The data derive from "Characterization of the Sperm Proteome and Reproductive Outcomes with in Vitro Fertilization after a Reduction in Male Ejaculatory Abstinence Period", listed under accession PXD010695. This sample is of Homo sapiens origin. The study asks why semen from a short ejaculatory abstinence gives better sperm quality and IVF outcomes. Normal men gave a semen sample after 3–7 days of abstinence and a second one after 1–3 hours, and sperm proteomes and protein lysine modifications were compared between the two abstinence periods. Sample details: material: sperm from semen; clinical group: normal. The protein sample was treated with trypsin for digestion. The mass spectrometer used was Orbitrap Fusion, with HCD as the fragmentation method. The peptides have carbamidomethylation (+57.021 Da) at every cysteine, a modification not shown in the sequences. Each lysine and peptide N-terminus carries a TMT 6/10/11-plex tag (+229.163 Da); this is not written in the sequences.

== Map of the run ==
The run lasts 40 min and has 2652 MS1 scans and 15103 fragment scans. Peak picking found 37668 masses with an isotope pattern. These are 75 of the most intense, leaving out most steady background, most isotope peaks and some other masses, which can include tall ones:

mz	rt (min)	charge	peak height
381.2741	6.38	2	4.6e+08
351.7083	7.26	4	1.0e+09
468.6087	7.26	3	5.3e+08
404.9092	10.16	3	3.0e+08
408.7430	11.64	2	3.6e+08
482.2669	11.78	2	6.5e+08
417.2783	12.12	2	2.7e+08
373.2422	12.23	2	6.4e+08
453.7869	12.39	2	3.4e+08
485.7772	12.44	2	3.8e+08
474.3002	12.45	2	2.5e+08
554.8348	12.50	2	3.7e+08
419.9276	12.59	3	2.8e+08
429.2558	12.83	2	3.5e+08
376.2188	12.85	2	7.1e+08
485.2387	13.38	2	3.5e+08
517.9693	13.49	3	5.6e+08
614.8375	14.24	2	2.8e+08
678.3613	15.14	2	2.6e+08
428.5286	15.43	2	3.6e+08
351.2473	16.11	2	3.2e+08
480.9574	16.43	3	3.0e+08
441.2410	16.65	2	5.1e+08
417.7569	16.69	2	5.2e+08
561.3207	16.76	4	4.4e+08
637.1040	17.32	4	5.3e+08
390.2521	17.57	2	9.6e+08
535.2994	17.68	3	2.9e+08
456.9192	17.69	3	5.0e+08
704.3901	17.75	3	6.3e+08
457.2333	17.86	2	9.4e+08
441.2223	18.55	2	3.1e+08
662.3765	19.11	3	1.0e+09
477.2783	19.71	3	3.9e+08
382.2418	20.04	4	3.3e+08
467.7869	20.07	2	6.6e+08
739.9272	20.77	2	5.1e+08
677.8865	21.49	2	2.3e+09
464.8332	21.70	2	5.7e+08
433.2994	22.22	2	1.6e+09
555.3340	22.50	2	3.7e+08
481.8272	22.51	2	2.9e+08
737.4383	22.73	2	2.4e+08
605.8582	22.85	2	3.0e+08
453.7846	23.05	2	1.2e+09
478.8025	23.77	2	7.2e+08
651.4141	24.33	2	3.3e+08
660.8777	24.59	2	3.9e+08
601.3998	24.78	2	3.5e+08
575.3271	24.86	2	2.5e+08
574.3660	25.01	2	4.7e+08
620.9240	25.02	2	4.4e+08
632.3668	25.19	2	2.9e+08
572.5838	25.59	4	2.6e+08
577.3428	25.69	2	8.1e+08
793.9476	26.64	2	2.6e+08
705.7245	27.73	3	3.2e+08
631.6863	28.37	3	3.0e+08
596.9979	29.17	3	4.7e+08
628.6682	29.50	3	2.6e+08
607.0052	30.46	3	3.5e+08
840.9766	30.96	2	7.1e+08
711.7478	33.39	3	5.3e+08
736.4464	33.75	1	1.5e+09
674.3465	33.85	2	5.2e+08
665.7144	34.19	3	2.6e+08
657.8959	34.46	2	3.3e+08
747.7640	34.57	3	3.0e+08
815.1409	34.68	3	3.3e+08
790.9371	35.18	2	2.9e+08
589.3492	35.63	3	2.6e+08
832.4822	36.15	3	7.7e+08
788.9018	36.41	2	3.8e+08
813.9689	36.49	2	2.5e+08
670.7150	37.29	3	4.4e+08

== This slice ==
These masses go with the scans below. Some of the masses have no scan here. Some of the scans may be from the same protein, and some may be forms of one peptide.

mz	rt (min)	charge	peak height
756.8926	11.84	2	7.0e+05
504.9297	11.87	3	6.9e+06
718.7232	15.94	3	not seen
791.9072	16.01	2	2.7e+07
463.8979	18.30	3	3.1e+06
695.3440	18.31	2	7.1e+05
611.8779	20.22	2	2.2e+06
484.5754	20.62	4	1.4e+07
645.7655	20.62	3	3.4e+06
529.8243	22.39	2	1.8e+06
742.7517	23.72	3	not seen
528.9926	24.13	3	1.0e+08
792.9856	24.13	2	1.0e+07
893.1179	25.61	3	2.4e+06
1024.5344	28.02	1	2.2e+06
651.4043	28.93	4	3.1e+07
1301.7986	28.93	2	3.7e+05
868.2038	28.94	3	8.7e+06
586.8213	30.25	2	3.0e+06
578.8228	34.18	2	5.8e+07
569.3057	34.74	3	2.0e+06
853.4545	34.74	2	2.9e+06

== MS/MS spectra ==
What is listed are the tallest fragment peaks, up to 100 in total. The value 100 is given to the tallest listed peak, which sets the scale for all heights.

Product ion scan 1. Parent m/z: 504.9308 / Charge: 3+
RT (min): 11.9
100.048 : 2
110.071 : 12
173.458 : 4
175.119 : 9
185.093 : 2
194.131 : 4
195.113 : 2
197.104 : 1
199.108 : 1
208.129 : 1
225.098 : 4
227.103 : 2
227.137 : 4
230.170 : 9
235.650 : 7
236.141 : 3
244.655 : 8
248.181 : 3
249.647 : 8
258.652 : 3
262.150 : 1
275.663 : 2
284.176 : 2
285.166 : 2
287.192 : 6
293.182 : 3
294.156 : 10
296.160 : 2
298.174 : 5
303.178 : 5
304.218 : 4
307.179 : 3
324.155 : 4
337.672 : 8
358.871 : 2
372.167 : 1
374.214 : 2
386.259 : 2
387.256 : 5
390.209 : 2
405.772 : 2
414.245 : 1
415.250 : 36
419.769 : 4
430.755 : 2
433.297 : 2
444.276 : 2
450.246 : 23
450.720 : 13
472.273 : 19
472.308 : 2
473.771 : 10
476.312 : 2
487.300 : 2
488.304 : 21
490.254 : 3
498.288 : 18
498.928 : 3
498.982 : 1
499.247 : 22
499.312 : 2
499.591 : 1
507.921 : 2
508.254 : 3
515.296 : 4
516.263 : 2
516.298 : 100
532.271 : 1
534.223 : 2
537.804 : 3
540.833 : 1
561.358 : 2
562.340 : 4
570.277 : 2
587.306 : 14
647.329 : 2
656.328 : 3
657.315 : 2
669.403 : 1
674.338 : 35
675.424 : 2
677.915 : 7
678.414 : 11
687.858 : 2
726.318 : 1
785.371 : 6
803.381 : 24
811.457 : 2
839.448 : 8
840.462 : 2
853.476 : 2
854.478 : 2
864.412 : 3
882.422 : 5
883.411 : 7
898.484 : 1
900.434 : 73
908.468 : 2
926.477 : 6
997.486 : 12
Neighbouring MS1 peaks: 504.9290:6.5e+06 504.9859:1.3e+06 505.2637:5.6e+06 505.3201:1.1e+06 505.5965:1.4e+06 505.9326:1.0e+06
Fragment matches:
110.071  imm H
175.119  y1
195.113  int. PP
197.104  int. SH-CO
199.108  int. TP
225.098  int. SH
227.103  int. PE
230.170  tag ion
285.166  y2-H2O
287.192  b1
294.156  y4^2+
296.160  int. TPP
303.178  y2
324.155  int. PPE
337.672  y5^2+
372.167  int. SHF
387.256  a2
415.250  b2
450.246  y3
450.720  y7^2+
488.304  a3
498.288  b3-H2O
498.928  precursor-H2O^3+
499.247  y8^2+
516.298  b3
532.271  b8^2+
570.277  y4-NH3
587.306  y4
656.328  y5-H2O
657.315  y5-NH3
674.338  y5
726.318  int. PESHFQ
785.371  y6-H2O
803.381  y6
811.457  a6
839.448  b6
882.422  y7-H2O
883.411  y7-NH3
898.484  a7
900.434  y7
908.468  b7-H2O
926.477  b7
997.486  y8
Putative peptide: GQTPPESHFQR
Certainty: 99%
From: Spermatogenesis-associated protein 31E1 (SPATA31E1, Q6ZUB1)

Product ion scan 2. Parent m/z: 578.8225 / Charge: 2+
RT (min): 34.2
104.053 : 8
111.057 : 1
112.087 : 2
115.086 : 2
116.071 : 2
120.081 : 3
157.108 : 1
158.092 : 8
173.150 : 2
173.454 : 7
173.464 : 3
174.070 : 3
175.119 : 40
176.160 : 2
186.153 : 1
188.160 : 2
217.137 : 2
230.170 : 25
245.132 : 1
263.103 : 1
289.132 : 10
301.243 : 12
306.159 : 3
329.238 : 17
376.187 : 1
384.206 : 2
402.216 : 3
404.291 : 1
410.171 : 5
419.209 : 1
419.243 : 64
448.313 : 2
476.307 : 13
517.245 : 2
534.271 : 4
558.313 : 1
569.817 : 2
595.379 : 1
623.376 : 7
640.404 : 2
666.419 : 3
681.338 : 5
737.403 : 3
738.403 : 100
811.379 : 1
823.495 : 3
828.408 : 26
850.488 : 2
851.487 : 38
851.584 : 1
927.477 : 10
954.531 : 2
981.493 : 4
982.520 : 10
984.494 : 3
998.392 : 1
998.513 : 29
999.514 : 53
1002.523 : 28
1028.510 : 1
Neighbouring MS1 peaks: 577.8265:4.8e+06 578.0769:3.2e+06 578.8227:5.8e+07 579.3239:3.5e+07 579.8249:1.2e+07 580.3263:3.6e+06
Fragment matches:
104.053  imm M
112.087  imm R-NH3
120.081  imm F
157.108  y1-H2O
158.092  y1-NH3
175.119  y1
217.137  int. LM-CO
230.170  tag ion
245.132  int. LM
263.103  int. FD
289.132  y2-NH3
301.243  a1
306.159  y2
329.238  b1
376.187  int. FDL
402.216  y3-NH3
410.171  int. FFD
419.243  y3
448.313  a2
476.307  b2
517.245  y4-NH3
534.271  y4
569.817  precursor-H2O^2+
595.379  a3
623.376  b3
681.338  y5
738.403  b4
811.379  y6-NH3
823.495  a5
828.408  y6
851.487  b5
954.531  a6
982.520  b6
Putative peptide: VFFDLMR
Certainty: 99%
From: Ras-related protein Ral-A (RALA, P11233) (or a close relative)

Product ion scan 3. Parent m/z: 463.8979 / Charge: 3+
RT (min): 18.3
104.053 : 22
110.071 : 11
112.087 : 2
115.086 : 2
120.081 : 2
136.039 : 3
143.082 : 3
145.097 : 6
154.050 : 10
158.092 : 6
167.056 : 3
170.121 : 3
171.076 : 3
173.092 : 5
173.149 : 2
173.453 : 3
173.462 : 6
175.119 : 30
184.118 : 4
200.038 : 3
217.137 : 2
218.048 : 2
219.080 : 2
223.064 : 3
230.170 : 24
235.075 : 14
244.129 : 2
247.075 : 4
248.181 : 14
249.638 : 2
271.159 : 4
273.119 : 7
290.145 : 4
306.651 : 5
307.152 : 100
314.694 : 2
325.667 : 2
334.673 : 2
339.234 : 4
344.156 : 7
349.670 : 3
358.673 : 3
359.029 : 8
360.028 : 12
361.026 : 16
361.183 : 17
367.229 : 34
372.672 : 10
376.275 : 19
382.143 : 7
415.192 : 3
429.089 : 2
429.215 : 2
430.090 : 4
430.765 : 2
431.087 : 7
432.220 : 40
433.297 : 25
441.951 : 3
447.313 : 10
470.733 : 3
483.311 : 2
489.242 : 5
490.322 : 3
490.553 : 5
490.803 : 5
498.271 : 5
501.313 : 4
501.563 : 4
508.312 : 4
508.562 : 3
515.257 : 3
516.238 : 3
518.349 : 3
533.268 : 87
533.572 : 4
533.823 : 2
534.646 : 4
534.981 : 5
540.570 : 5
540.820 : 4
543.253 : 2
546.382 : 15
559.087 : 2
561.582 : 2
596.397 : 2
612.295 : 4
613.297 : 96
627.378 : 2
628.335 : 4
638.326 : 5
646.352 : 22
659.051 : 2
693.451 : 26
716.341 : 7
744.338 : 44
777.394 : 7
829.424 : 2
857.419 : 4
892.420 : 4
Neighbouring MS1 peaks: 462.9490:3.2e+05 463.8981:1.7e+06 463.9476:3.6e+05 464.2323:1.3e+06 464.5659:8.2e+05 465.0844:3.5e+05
Fragment matches:
104.053  imm M
110.071  imm H
112.087  imm R-NH3
115.086  int. AA-CO
143.082  int. AA
145.097  int. TA-CO
158.092  y1-NH3
173.092  int. TA
175.119  y1
184.118  b1^2+
219.080  int. MD-CO
230.170  tag ion
244.129  int. TAA
247.075  int. MD
249.638  b2^2+
273.119  y2-NH3
290.145  y2
307.152  b3^2+
339.234  a1
344.156  y3-NH3
361.183  y3
367.229  b1
372.672  b4^2+
415.192  y4-NH3
429.215  b5^2+
432.220  y4
470.733  b6-H2O^2+
498.271  b2
515.257  b7^2+
516.238  y5-NH3
533.268  y5
613.297  b3
628.335  y6-H2O
646.352  y6
716.341  a4
744.338  b4
777.394  y7
829.424  a5
857.419  b5
892.420  y8
Putative peptide: HMDMLTAADR
Certainty: 99%
From: Spermatogenesis-associated protein 31E1 (SPATA31E1, Q6ZUB1)

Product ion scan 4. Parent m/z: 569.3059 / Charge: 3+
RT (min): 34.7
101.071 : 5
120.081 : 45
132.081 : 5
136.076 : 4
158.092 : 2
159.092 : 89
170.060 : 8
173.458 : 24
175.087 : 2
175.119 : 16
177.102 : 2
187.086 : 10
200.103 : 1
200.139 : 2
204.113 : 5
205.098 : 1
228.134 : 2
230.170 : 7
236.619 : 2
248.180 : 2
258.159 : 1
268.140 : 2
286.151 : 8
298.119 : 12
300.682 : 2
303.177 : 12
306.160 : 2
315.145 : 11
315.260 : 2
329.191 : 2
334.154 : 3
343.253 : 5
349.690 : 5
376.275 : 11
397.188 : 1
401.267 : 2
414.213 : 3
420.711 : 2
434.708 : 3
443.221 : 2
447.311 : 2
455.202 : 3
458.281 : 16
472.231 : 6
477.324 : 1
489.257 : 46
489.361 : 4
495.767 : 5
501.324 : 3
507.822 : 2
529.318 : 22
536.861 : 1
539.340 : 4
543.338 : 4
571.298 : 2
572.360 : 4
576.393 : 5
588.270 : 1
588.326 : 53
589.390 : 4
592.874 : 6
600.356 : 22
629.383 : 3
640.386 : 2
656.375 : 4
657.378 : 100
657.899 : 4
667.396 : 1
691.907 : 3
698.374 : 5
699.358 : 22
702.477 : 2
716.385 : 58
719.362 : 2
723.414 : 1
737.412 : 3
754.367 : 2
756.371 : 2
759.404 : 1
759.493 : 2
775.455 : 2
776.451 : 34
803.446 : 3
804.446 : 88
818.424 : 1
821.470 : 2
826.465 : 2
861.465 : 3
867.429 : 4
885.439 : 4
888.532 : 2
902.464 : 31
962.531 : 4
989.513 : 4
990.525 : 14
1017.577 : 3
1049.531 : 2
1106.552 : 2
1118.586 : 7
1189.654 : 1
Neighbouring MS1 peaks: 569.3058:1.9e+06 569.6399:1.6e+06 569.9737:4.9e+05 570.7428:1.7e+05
Fragment matches:
101.071  imm Q
120.081  imm F
158.092  y1-NH3
159.092  imm W
175.119  y1
177.102  int. GF-CO
200.103  int. AAG
200.139  int. QV-CO
205.098  int. GF
228.134  int. QV
230.170  tag ion
236.619  y3-NH3^2+
286.151  y2-NH3
303.177  y2
306.160  int. FW-CO
315.145  int. WQ
315.260  a1
334.154  int. FW
343.253  b1
414.213  int. WQV
443.221  y6-NH3^2+
458.281  b2
472.231  y3-NH3
489.257  y3
501.324  a3
529.318  b3
571.298  y4-NH3
572.360  a4
588.326  y4
600.356  b4
629.383  a5
657.378  b5
699.358  y5-NH3
716.385  y5
776.451  a6
804.446  b6
885.439  y6-NH3
902.464  y6
962.531  a7
990.525  b7
1049.531  y7
1106.552  y8
1118.586  b8
Putative peptide: LDAAGFWQVWQR
Certainty: 99%
From: Secretagogin (SCGN, O76038)

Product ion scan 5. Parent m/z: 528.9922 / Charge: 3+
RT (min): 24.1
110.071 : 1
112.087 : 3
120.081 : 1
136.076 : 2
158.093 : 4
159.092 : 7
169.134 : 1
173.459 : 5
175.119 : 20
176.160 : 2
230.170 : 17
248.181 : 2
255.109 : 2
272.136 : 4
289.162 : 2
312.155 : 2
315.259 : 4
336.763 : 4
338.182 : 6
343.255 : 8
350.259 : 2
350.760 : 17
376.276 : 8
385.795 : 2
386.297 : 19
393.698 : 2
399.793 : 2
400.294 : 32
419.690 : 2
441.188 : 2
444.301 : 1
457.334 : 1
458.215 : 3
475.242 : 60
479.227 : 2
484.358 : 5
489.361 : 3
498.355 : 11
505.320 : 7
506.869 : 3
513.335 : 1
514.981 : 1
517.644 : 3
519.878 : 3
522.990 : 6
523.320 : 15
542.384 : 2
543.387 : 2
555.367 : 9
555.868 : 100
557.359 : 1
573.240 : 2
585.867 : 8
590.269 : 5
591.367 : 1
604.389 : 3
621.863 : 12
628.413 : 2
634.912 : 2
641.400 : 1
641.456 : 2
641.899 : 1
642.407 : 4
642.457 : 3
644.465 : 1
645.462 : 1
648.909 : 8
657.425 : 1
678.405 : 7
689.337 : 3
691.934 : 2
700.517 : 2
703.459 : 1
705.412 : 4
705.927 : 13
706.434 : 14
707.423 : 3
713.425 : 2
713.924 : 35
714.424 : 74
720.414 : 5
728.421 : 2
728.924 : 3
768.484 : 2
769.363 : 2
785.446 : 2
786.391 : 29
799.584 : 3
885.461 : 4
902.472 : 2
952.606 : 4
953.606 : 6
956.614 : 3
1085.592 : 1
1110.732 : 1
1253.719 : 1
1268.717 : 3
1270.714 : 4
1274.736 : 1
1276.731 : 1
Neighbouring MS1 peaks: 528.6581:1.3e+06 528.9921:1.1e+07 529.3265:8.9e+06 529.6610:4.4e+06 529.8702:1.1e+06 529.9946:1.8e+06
Fragment matches:
112.087  imm R-NH3
158.093  y1-NH3
159.092  imm W
175.119  y1
230.170  tag ion
272.136  y2-NH3
289.162  y2
312.155  int. PVD
315.259  a1
343.255  b1
350.760  b2^2+
393.698  y6^2+
400.294  b3^2+
457.334  int. KV
458.215  y3-NH3
475.242  y3
498.355  b5^2+
522.990  precursor-H2O^3+
523.320  precursor-NH3^3+
555.868  b6^2+
573.240  y4-NH3
590.269  y4
621.863  y8^2+
648.909  b7^2+
689.337  y5
700.517  b2
705.927  b8^2+
706.434  b8^2+ 13C
769.363  y6-NH3
786.391  y6
799.584  b3
885.461  y7
1110.732  b6
Putative peptide: IKVPVDWNR
Certainty: 99%
From: Plastin-2 (LCP1, P13796)

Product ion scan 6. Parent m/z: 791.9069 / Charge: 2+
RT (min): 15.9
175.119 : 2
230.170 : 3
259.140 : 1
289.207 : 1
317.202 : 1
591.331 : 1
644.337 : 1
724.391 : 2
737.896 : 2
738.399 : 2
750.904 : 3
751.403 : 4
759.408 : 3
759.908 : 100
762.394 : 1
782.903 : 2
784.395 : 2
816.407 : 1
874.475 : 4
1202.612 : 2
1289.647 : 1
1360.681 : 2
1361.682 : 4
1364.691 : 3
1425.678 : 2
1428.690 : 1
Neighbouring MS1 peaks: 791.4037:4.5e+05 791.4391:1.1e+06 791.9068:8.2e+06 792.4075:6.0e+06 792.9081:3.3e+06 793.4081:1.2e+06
Fragment matches:
175.119  y1
230.170  tag ion
259.140  y2-NH3
289.207  a1
317.202  b1
759.908  precursor-CH4SO^2+
782.903  precursor-H2O^2+
816.407  b7-CH4SO
1202.612  y13-CH4SO
1289.647  b12-H2O
Putative peptide: SGSGTM(ox)NLGGSLTR
Certainty: 60%
From: F-actin-capping protein subunit beta (CAPZB, P47756), if the peptide is right

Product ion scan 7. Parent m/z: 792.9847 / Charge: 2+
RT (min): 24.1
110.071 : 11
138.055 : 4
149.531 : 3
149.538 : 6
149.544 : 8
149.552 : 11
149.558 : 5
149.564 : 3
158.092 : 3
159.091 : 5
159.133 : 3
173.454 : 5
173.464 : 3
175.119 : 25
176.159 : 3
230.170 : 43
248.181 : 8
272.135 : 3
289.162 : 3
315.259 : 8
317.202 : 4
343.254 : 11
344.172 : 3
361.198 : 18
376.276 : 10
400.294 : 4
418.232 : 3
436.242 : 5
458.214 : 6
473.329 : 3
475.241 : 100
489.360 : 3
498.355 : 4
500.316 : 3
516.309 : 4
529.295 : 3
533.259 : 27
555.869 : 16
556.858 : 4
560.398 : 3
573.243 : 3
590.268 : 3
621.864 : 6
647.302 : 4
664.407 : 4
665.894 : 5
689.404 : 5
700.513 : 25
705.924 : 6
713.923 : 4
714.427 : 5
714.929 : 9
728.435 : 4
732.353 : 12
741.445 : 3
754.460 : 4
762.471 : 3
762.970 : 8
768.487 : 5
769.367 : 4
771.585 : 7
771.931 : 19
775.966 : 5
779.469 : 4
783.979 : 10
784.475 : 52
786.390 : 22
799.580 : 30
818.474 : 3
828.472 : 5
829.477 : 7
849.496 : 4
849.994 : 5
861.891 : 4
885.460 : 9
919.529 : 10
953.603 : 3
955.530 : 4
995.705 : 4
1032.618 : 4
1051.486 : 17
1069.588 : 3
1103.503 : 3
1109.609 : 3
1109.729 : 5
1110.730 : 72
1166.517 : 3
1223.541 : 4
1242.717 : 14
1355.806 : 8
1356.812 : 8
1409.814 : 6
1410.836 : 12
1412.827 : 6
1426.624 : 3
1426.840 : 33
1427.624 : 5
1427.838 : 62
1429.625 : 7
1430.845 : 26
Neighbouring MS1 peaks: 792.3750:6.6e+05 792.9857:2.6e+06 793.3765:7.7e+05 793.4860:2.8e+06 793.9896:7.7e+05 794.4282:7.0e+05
The same neutral mass as scan 5, at another charge and at about the same time. The peaks in common include scan 5's b8^2+, y1, y2, y3, y4, y6, y7 and y8^2+.
Fragment matches:
158.092  y1-NH3
159.091  imm W
175.119  y1
230.170  tag ion
272.135  y2-NH3
289.162  y2
315.259  a1
343.254  b1
458.214  y3-NH3
475.241  y3
498.355  b5^2+
555.869  b6^2+
573.243  y4-NH3
590.268  y4
621.864  y8^2+
700.513  b2
705.924  b8^2+
769.367  y6-NH3
771.585  a3
783.979  precursor-H2O^2+
784.475  precursor-NH3^2+
786.390  y6
799.580  b3
885.460  y7
995.705  b5
1110.730  b6
1242.717  y8
Putative peptide: IKVPVDWNR
Certainty: 99%
From: Plastin-2 (LCP1, P13796)

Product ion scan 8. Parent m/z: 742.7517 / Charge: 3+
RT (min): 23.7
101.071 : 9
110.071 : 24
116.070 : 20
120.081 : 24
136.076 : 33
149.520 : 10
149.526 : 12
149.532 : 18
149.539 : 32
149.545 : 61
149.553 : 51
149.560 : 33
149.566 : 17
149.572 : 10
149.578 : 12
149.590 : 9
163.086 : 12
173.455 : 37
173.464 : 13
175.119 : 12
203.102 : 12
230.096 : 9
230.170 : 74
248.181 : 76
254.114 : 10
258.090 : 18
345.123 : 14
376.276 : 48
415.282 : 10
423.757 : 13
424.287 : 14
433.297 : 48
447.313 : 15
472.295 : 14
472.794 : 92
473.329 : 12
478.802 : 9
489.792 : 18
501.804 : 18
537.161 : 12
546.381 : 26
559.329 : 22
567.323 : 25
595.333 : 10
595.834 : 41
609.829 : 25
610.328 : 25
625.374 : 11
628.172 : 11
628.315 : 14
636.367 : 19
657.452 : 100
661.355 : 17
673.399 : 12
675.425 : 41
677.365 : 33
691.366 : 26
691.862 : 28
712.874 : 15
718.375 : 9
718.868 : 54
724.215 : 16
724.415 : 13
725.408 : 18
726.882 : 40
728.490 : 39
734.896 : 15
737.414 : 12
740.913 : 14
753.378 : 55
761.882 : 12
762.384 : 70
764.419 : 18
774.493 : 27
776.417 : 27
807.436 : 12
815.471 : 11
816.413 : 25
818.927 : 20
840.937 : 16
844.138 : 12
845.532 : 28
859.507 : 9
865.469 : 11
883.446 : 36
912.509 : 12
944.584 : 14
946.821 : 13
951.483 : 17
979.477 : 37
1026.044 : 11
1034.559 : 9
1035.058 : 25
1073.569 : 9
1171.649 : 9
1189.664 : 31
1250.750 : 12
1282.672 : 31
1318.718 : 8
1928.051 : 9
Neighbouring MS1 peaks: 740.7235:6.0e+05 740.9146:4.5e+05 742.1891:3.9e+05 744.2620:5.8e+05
Fragment matches:
136.076  imm Y
230.170  tag ion
376.276  y1
415.282  b3^2+
433.297  y2
472.794  b4^2+
546.381  y3
609.829  b6^2+
610.328  b6^2+ 13C
675.425  y4
691.366  b7^2+
691.862  b7^2+ 13C
718.375  b8-NH3^2+
726.882  b8^2+
774.493  y5
776.417  b9^2+
840.937  b10^2+
845.532  y6
944.584  b4
1282.672  y9
Putative peptide: KLEN(deam)CNYAVELGK
Certainty: 98%
From: Plastin-2 (LCP1, P13796) (or a close relative)

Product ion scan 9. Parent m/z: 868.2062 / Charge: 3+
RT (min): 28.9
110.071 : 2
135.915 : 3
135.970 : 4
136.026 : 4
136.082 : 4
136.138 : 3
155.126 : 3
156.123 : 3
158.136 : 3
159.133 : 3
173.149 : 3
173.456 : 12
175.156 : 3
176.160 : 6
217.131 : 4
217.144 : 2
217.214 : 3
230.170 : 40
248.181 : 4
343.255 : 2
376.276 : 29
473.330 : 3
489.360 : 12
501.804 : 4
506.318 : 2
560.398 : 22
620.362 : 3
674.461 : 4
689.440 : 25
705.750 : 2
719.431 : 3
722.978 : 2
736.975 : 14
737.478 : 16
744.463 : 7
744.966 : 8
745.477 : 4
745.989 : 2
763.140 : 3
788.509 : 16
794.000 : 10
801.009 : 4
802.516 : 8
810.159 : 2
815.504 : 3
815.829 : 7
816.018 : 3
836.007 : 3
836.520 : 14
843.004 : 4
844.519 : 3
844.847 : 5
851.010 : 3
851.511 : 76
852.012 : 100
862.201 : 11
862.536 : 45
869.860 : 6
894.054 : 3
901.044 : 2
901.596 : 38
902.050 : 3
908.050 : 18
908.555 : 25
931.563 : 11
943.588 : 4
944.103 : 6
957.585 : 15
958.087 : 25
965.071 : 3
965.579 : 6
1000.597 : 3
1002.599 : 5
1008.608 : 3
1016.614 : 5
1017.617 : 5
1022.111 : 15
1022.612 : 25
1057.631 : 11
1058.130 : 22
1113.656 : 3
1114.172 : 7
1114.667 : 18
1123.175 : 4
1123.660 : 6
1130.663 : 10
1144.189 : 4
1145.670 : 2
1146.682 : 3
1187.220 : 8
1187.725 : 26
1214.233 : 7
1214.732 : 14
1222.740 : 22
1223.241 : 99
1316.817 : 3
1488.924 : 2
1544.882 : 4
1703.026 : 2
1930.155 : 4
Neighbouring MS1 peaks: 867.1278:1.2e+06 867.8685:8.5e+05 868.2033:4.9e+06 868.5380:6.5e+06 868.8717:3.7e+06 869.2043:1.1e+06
Fragment matches:
230.170  tag ion
376.276  y1
489.360  y2
501.804  b5^2+
560.398  y3
674.461  b2
689.440  y4
736.975  b7^2+
737.478  b7^2+ 13C
744.463  y9^2+
744.966  y9^2+ 13C
788.509  y5
794.000  b8^2+
801.009  y10^2+
802.516  b3
836.520  y11^2+
843.004  b9-NH3^2+
851.511  b9^2+
852.012  b9^2+ 13C
862.201  precursor-H2O^3+
862.536  precursor-NH3^3+
901.044  y12^2+
901.596  y6
908.050  b10^2+
908.555  b10^2+ 13C
931.563  b4
957.585  b11^2+
958.087  b11^2+ 13C
965.071  y13^2+
965.579  y13^2+ 13C
1002.599  b5
1016.614  y7
1017.617  y7 13C
1022.111  b12^2+
1022.612  b12^2+ 13C
1057.631  b13^2+
1058.130  b13^2+ 13C
1114.172  b14^2+
1114.667  b14^2+ 13C
1130.663  y8
Putative peptide: SKQEALKNDLVEALK
Certainty: 99%
From: F-actin-capping protein subunit beta (CAPZB, P47756)

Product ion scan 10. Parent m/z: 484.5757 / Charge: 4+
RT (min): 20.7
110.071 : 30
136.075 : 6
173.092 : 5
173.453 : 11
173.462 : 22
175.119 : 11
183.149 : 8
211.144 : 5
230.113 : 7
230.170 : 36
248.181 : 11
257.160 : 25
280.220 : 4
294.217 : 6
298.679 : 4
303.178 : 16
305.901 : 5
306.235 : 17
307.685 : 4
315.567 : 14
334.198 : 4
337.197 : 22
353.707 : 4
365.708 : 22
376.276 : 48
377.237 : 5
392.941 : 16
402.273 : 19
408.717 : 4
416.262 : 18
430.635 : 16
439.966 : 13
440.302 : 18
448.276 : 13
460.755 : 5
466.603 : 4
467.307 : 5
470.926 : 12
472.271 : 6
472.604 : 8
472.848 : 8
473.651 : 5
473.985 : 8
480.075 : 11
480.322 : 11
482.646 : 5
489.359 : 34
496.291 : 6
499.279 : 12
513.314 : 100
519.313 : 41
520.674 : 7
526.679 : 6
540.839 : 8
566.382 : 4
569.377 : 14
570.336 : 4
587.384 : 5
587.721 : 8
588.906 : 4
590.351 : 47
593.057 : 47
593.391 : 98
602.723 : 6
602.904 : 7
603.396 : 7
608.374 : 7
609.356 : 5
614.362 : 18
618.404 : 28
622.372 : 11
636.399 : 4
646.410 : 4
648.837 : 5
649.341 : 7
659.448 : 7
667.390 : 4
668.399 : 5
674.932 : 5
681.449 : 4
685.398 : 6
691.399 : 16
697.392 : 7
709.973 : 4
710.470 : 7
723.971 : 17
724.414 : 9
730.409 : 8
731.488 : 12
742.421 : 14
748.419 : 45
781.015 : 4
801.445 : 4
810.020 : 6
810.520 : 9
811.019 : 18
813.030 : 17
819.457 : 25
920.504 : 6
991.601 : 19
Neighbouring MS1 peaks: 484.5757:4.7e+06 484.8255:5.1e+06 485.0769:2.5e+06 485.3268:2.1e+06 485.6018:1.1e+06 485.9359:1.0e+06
Fragment matches:
136.075  imm Y
230.170  tag ion
294.217  b1^2+
315.567  b2^3+
376.276  y1
402.273  b4^3+
439.966  b5^3+
440.302  b5^3+ 13C
472.848  b2^2+
480.075  precursor-H2O^4+
480.322  precursor-NH3^4+
489.359  y2
520.674  b7^3+
602.904  b4^2+
618.404  y3
659.448  b5^2+
674.932  y7^2+
723.971  b6^2+
731.488  y4
991.601  y6
Putative peptide: KKPYLELK
Certainty: 99%
From: Ubiquitin carboxyl-terminal hydrolase 4 (USP4, Q13107)

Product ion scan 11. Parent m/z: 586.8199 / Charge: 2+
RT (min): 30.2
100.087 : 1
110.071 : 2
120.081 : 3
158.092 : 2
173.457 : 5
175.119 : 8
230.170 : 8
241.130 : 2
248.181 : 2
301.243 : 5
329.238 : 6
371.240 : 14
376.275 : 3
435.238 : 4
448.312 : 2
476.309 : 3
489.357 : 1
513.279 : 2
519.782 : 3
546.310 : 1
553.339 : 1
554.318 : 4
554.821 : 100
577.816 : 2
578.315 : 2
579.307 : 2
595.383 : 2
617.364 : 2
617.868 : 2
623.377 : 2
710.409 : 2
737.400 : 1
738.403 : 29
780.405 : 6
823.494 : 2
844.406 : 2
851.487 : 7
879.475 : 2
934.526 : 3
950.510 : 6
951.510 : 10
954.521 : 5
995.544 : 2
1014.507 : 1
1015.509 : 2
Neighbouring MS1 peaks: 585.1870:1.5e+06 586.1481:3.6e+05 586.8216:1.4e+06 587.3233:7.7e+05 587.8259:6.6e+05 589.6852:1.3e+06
Relative to scan 2, the neutral mass is about 15.99 Da heavier. The peaks in common include that scan's b1, b2, b3, b4, b5 and y1. Shifted by that mass: that scan's y3 to 435.238, y6 to 844.406.
Fragment matches:
120.081  imm F
158.092  y1-NH3
175.119  y1
230.170  tag ion
301.243  a1
329.238  b1
371.240  y3-CH4SO
435.238  y3
448.312  a2
476.309  b2
554.821  precursor-CH4SO^2+
577.816  precursor-H2O^2+
578.315  precursor-H2O^2+ 13C
595.383  a3
623.377  b3
710.409  a4
738.403  b4
780.405  y6-CH4SO
823.494  a5
844.406  y6
851.487  b5
934.526  b6-CH4SO
Putative peptide: VFFDLM(ox)R
Certainty: 99%
From: Ras-related protein Ral-A (RALA, P11233) (or a close relative)

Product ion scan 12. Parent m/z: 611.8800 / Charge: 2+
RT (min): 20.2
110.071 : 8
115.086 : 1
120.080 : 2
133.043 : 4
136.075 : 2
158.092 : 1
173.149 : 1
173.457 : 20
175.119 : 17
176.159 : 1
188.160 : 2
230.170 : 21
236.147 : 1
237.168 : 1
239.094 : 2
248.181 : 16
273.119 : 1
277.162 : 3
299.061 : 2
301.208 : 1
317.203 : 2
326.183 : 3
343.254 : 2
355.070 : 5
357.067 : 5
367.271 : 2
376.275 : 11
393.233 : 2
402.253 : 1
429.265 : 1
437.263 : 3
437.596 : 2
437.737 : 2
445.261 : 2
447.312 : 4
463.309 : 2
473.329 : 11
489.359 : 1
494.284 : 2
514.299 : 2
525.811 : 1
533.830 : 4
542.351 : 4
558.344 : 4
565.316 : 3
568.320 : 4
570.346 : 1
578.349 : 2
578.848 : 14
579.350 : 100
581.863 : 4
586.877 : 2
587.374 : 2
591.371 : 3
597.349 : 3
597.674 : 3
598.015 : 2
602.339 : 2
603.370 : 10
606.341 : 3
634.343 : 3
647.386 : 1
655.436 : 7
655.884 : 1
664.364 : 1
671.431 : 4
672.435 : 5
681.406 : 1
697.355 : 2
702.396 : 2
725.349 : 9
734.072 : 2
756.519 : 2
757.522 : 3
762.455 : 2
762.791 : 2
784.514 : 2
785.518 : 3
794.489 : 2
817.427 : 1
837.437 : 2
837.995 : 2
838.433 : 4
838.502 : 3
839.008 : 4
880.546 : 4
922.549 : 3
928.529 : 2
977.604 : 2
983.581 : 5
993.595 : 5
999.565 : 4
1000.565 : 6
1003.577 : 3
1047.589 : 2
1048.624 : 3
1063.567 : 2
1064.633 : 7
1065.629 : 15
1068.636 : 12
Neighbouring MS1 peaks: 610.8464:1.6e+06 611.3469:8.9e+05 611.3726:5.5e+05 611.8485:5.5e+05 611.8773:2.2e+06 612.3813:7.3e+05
Fragment matches:
158.092  y1-NH3
175.119  y1
230.170  tag ion
301.208  b1
326.183  y3-NH3
429.265  b2
542.351  b3
568.320  y5
603.370  precursor-NH3^2+
655.436  b4
681.406  y6
794.489  y7
880.546  b6
922.549  y8
977.604  b7
Putative peptide: AQLLPQPAR
Certainty: 90%
From: Katanin-interacting protein (KATNIP, O60303)

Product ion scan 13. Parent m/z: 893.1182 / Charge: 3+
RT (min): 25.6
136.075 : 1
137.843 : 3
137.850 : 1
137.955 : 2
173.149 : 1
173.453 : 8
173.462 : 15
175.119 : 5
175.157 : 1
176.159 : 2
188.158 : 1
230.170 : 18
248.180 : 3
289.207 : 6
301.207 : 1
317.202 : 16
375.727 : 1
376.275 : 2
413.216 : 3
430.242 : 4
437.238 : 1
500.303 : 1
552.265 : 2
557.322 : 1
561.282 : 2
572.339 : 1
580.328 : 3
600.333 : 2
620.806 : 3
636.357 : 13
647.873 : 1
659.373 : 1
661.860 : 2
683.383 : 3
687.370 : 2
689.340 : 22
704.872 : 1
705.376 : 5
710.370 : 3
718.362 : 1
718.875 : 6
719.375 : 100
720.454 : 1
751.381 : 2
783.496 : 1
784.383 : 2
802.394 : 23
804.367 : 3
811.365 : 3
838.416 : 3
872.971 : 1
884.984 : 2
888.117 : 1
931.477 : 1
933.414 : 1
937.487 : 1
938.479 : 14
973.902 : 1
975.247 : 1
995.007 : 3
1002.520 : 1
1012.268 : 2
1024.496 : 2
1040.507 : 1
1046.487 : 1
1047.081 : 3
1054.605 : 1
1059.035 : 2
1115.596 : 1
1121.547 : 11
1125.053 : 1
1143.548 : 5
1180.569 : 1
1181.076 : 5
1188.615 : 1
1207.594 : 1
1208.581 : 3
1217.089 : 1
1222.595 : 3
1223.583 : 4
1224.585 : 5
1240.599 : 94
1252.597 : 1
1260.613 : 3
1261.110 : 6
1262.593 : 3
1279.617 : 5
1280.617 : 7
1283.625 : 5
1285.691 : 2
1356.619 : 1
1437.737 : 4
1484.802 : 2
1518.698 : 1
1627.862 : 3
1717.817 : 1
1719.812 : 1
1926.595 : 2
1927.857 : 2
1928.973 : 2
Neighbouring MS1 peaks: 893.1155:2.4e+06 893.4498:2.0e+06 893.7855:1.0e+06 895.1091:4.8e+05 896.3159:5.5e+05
Fragment matches:
136.075  imm Y
175.119  y1
230.170  tag ion
289.207  a1
317.202  b1
413.216  y4-NH3
430.242  y4
437.238  int. PPLE
552.265  int. PPLED
561.282  y5
572.339  a3
580.328  b6^2+
600.333  b3
620.806  y12^2+
636.357  int. N(deam)KY
659.373  a4
661.860  b7^2+
687.370  b4
689.340  y7
710.370  b8-H2O^2+
719.375  b8^2+
751.381  int. N(deam)KYD
784.383  b5-H2O
802.394  b5
804.367  y8
872.971  b11^2+
933.414  y9
937.487  b12^2+
938.479  y15^2+
995.007  b13^2+
1046.487  y10
1059.035  b15^2+
1143.548  y11
1181.076  y19^2+
1207.594  b18-H2O^2+
1222.595  y12-H2O
1223.583  y12-NH3
1224.585  y12-NH3 13C
1240.599  y12
1437.737  b8
1518.698  y14
Putative peptide: SPWSN(deam)KYDPPLEDGAMPSAR
Certainty: 99%
From: F-actin-capping protein subunit beta (CAPZB, P47756)

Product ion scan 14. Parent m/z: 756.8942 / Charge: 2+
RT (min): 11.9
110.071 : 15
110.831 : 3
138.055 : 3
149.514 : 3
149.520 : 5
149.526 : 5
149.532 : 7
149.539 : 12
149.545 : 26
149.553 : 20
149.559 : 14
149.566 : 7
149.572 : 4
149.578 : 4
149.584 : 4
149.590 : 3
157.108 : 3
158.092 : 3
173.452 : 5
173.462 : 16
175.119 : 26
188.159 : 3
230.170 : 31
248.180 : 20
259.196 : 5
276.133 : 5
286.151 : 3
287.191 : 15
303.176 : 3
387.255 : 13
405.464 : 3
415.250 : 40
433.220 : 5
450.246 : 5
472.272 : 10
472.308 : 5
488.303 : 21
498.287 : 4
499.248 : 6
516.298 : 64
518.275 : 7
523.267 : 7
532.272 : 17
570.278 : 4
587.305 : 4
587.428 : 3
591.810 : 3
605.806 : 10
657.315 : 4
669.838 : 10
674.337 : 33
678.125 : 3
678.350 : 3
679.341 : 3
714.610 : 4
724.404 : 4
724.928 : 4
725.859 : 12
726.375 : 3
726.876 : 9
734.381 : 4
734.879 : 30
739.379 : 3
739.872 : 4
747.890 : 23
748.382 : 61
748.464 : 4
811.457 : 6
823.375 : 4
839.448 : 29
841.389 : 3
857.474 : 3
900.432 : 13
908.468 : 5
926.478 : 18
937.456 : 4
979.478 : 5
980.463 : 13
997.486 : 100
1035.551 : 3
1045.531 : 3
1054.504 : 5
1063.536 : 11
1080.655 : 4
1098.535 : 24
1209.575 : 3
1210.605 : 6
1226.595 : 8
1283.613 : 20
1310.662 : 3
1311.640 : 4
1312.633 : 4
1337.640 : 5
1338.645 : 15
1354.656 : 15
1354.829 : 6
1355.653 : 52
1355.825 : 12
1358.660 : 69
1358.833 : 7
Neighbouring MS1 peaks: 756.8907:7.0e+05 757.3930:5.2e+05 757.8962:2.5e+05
The same neutral mass as scan 1, in a different charge state and at about the same time. Recurring here: that scan's y1, y2, y3, y4, y5, y7, y8 and y8^2+.
Fragment matches:
110.071  imm H
157.108  y1-H2O
158.092  y1-NH3
175.119  y1
230.170  tag ion
259.196  a1
276.133  int. FQ
286.151  y2-NH3
287.191  b1
303.176  y2
387.255  a2
415.250  b2
433.220  y3-NH3
450.246  y3
488.303  a3
498.287  b3-H2O
499.248  y8^2+
516.298  b3
523.267  b8-H2O^2+
532.272  b8^2+
570.278  y4-NH3
587.305  y4
605.806  b9^2+
657.315  y5-NH3
669.838  b10^2+
674.337  y5
747.890  precursor-H2O^2+
748.382  precursor-NH3^2+
811.457  a6
839.448  b6
900.432  y7
908.468  b7-H2O
926.478  b7
979.478  y8-H2O
980.463  y8-NH3
997.486  y8
1045.531  b8-H2O
1063.536  b8
1098.535  y9
1209.575  y10-NH3
1210.605  b9
1226.595  y10
Putative peptide: GQTPPESHFQR
Certainty: 99%
From: Spermatogenesis-associated protein 31E1 (SPATA31E1, Q6ZUB1)

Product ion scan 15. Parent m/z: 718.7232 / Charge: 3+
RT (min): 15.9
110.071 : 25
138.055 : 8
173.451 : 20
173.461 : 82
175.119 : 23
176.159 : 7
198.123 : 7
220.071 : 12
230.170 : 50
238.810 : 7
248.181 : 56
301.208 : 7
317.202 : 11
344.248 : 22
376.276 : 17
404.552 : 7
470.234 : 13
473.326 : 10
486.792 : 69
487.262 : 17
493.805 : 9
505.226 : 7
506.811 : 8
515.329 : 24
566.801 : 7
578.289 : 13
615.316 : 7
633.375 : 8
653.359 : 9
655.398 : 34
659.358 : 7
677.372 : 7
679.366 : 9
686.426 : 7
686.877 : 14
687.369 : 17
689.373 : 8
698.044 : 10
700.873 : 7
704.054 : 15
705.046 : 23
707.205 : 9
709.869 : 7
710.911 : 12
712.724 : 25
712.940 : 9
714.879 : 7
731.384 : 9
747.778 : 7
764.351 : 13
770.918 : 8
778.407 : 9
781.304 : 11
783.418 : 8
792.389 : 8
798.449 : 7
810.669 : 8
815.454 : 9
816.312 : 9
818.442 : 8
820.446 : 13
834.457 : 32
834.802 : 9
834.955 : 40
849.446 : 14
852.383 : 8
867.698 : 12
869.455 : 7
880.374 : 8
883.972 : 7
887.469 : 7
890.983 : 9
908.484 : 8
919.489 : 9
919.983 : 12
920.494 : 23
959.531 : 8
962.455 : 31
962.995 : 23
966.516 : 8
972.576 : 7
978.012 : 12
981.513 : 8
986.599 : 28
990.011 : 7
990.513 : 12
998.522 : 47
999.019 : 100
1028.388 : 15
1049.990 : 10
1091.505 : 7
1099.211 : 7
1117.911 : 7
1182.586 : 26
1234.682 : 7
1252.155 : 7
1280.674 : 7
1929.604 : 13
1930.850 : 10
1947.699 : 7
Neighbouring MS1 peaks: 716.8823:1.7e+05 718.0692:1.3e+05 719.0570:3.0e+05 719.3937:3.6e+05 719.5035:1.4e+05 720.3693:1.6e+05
Fragment matches:
175.119  y1
230.170  tag ion
317.202  b1
470.234  y4-NH3
486.792  y6^2+
487.262  y4
615.316  y5
653.359  y9^2+
659.358  b5-H2O
677.372  b5
712.724  precursor-H2O^3+
778.407  b6
818.442  y13^2+
834.457  b12^2+
834.955  b12^2+ 13C
849.446  b7
919.489  y15^2+
919.983  y15^2+ 13C
920.494  b8
972.576  y6
981.513  b15-H2O^2+
990.513  b15^2+
1182.586  b10
1234.682  y8
Putative peptide: STTASTAAFDKQPQSR
Certainty: 99%
From: Selenocysteine-specific elongation factor (EEFSEC, P57772)

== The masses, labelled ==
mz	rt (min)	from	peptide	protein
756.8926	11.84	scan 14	GQTPPESHFQR	SPATA31E1
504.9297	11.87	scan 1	GQTPPESHFQR	SPATA31E1
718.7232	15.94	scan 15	STTASTAAFDKQPQSR	EEFSEC
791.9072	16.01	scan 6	SGSGTM(ox)NLGGSLTR (uncertain)	CAPZB, if the peptide is right
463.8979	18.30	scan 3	HMDMLTAADR	SPATA31E1
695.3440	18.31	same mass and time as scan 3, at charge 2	HMDMLTAADR	SPATA31E1
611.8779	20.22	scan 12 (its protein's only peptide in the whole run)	AQLLPQPAR	KATNIP (rests on one peptide)
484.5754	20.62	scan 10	KKPYLELK	USP4
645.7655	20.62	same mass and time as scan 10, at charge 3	KKPYLELK	USP4
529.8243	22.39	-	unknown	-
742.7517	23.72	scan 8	KLEN(deam)CNYAVELGK	LCP1 (or a close relative)
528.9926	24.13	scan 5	IKVPVDWNR	LCP1
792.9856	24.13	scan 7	IKVPVDWNR	LCP1
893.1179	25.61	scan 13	SPWSN(deam)KYDPPLEDGAMPSAR	CAPZB
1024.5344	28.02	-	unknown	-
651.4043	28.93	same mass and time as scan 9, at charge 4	SKQEALKNDLVEALK	CAPZB
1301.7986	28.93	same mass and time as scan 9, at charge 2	SKQEALKNDLVEALK	CAPZB
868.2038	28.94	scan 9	SKQEALKNDLVEALK	CAPZB
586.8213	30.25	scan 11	VFFDLM(ox)R	RALA (or a close relative)
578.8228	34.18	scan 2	VFFDLMR	RALA (or a close relative)
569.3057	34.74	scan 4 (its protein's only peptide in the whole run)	LDAAGFWQVWQR	SCGN (rests on one peptide)
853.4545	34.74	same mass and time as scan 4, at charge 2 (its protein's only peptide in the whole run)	LDAAGFWQVWQR	SCGN (rests on one peptide)

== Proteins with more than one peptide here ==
- Scans 1, 3 and 14: 2 peptides of Spermatogenesis-associated protein 31E1 (SPATA31E1, Q6ZUB1). These scans cover residues 1134-1143 and 1255-1265 of its 1445 residues.
- Scans 5, 7 and 8: 2 peptides of Plastin-2 (LCP1, P13796). These scans cover residues 433-441 and 456-468 of its 627 residues. 1 of the peptides could also come from a close relative.
- Scans 9 and 13: 2 peptides of F-actin-capping protein subunit beta (CAPZB, P47756). These scans cover residues 73-92 and 253-267 of its 272 residues. Scan 6 may belong here too.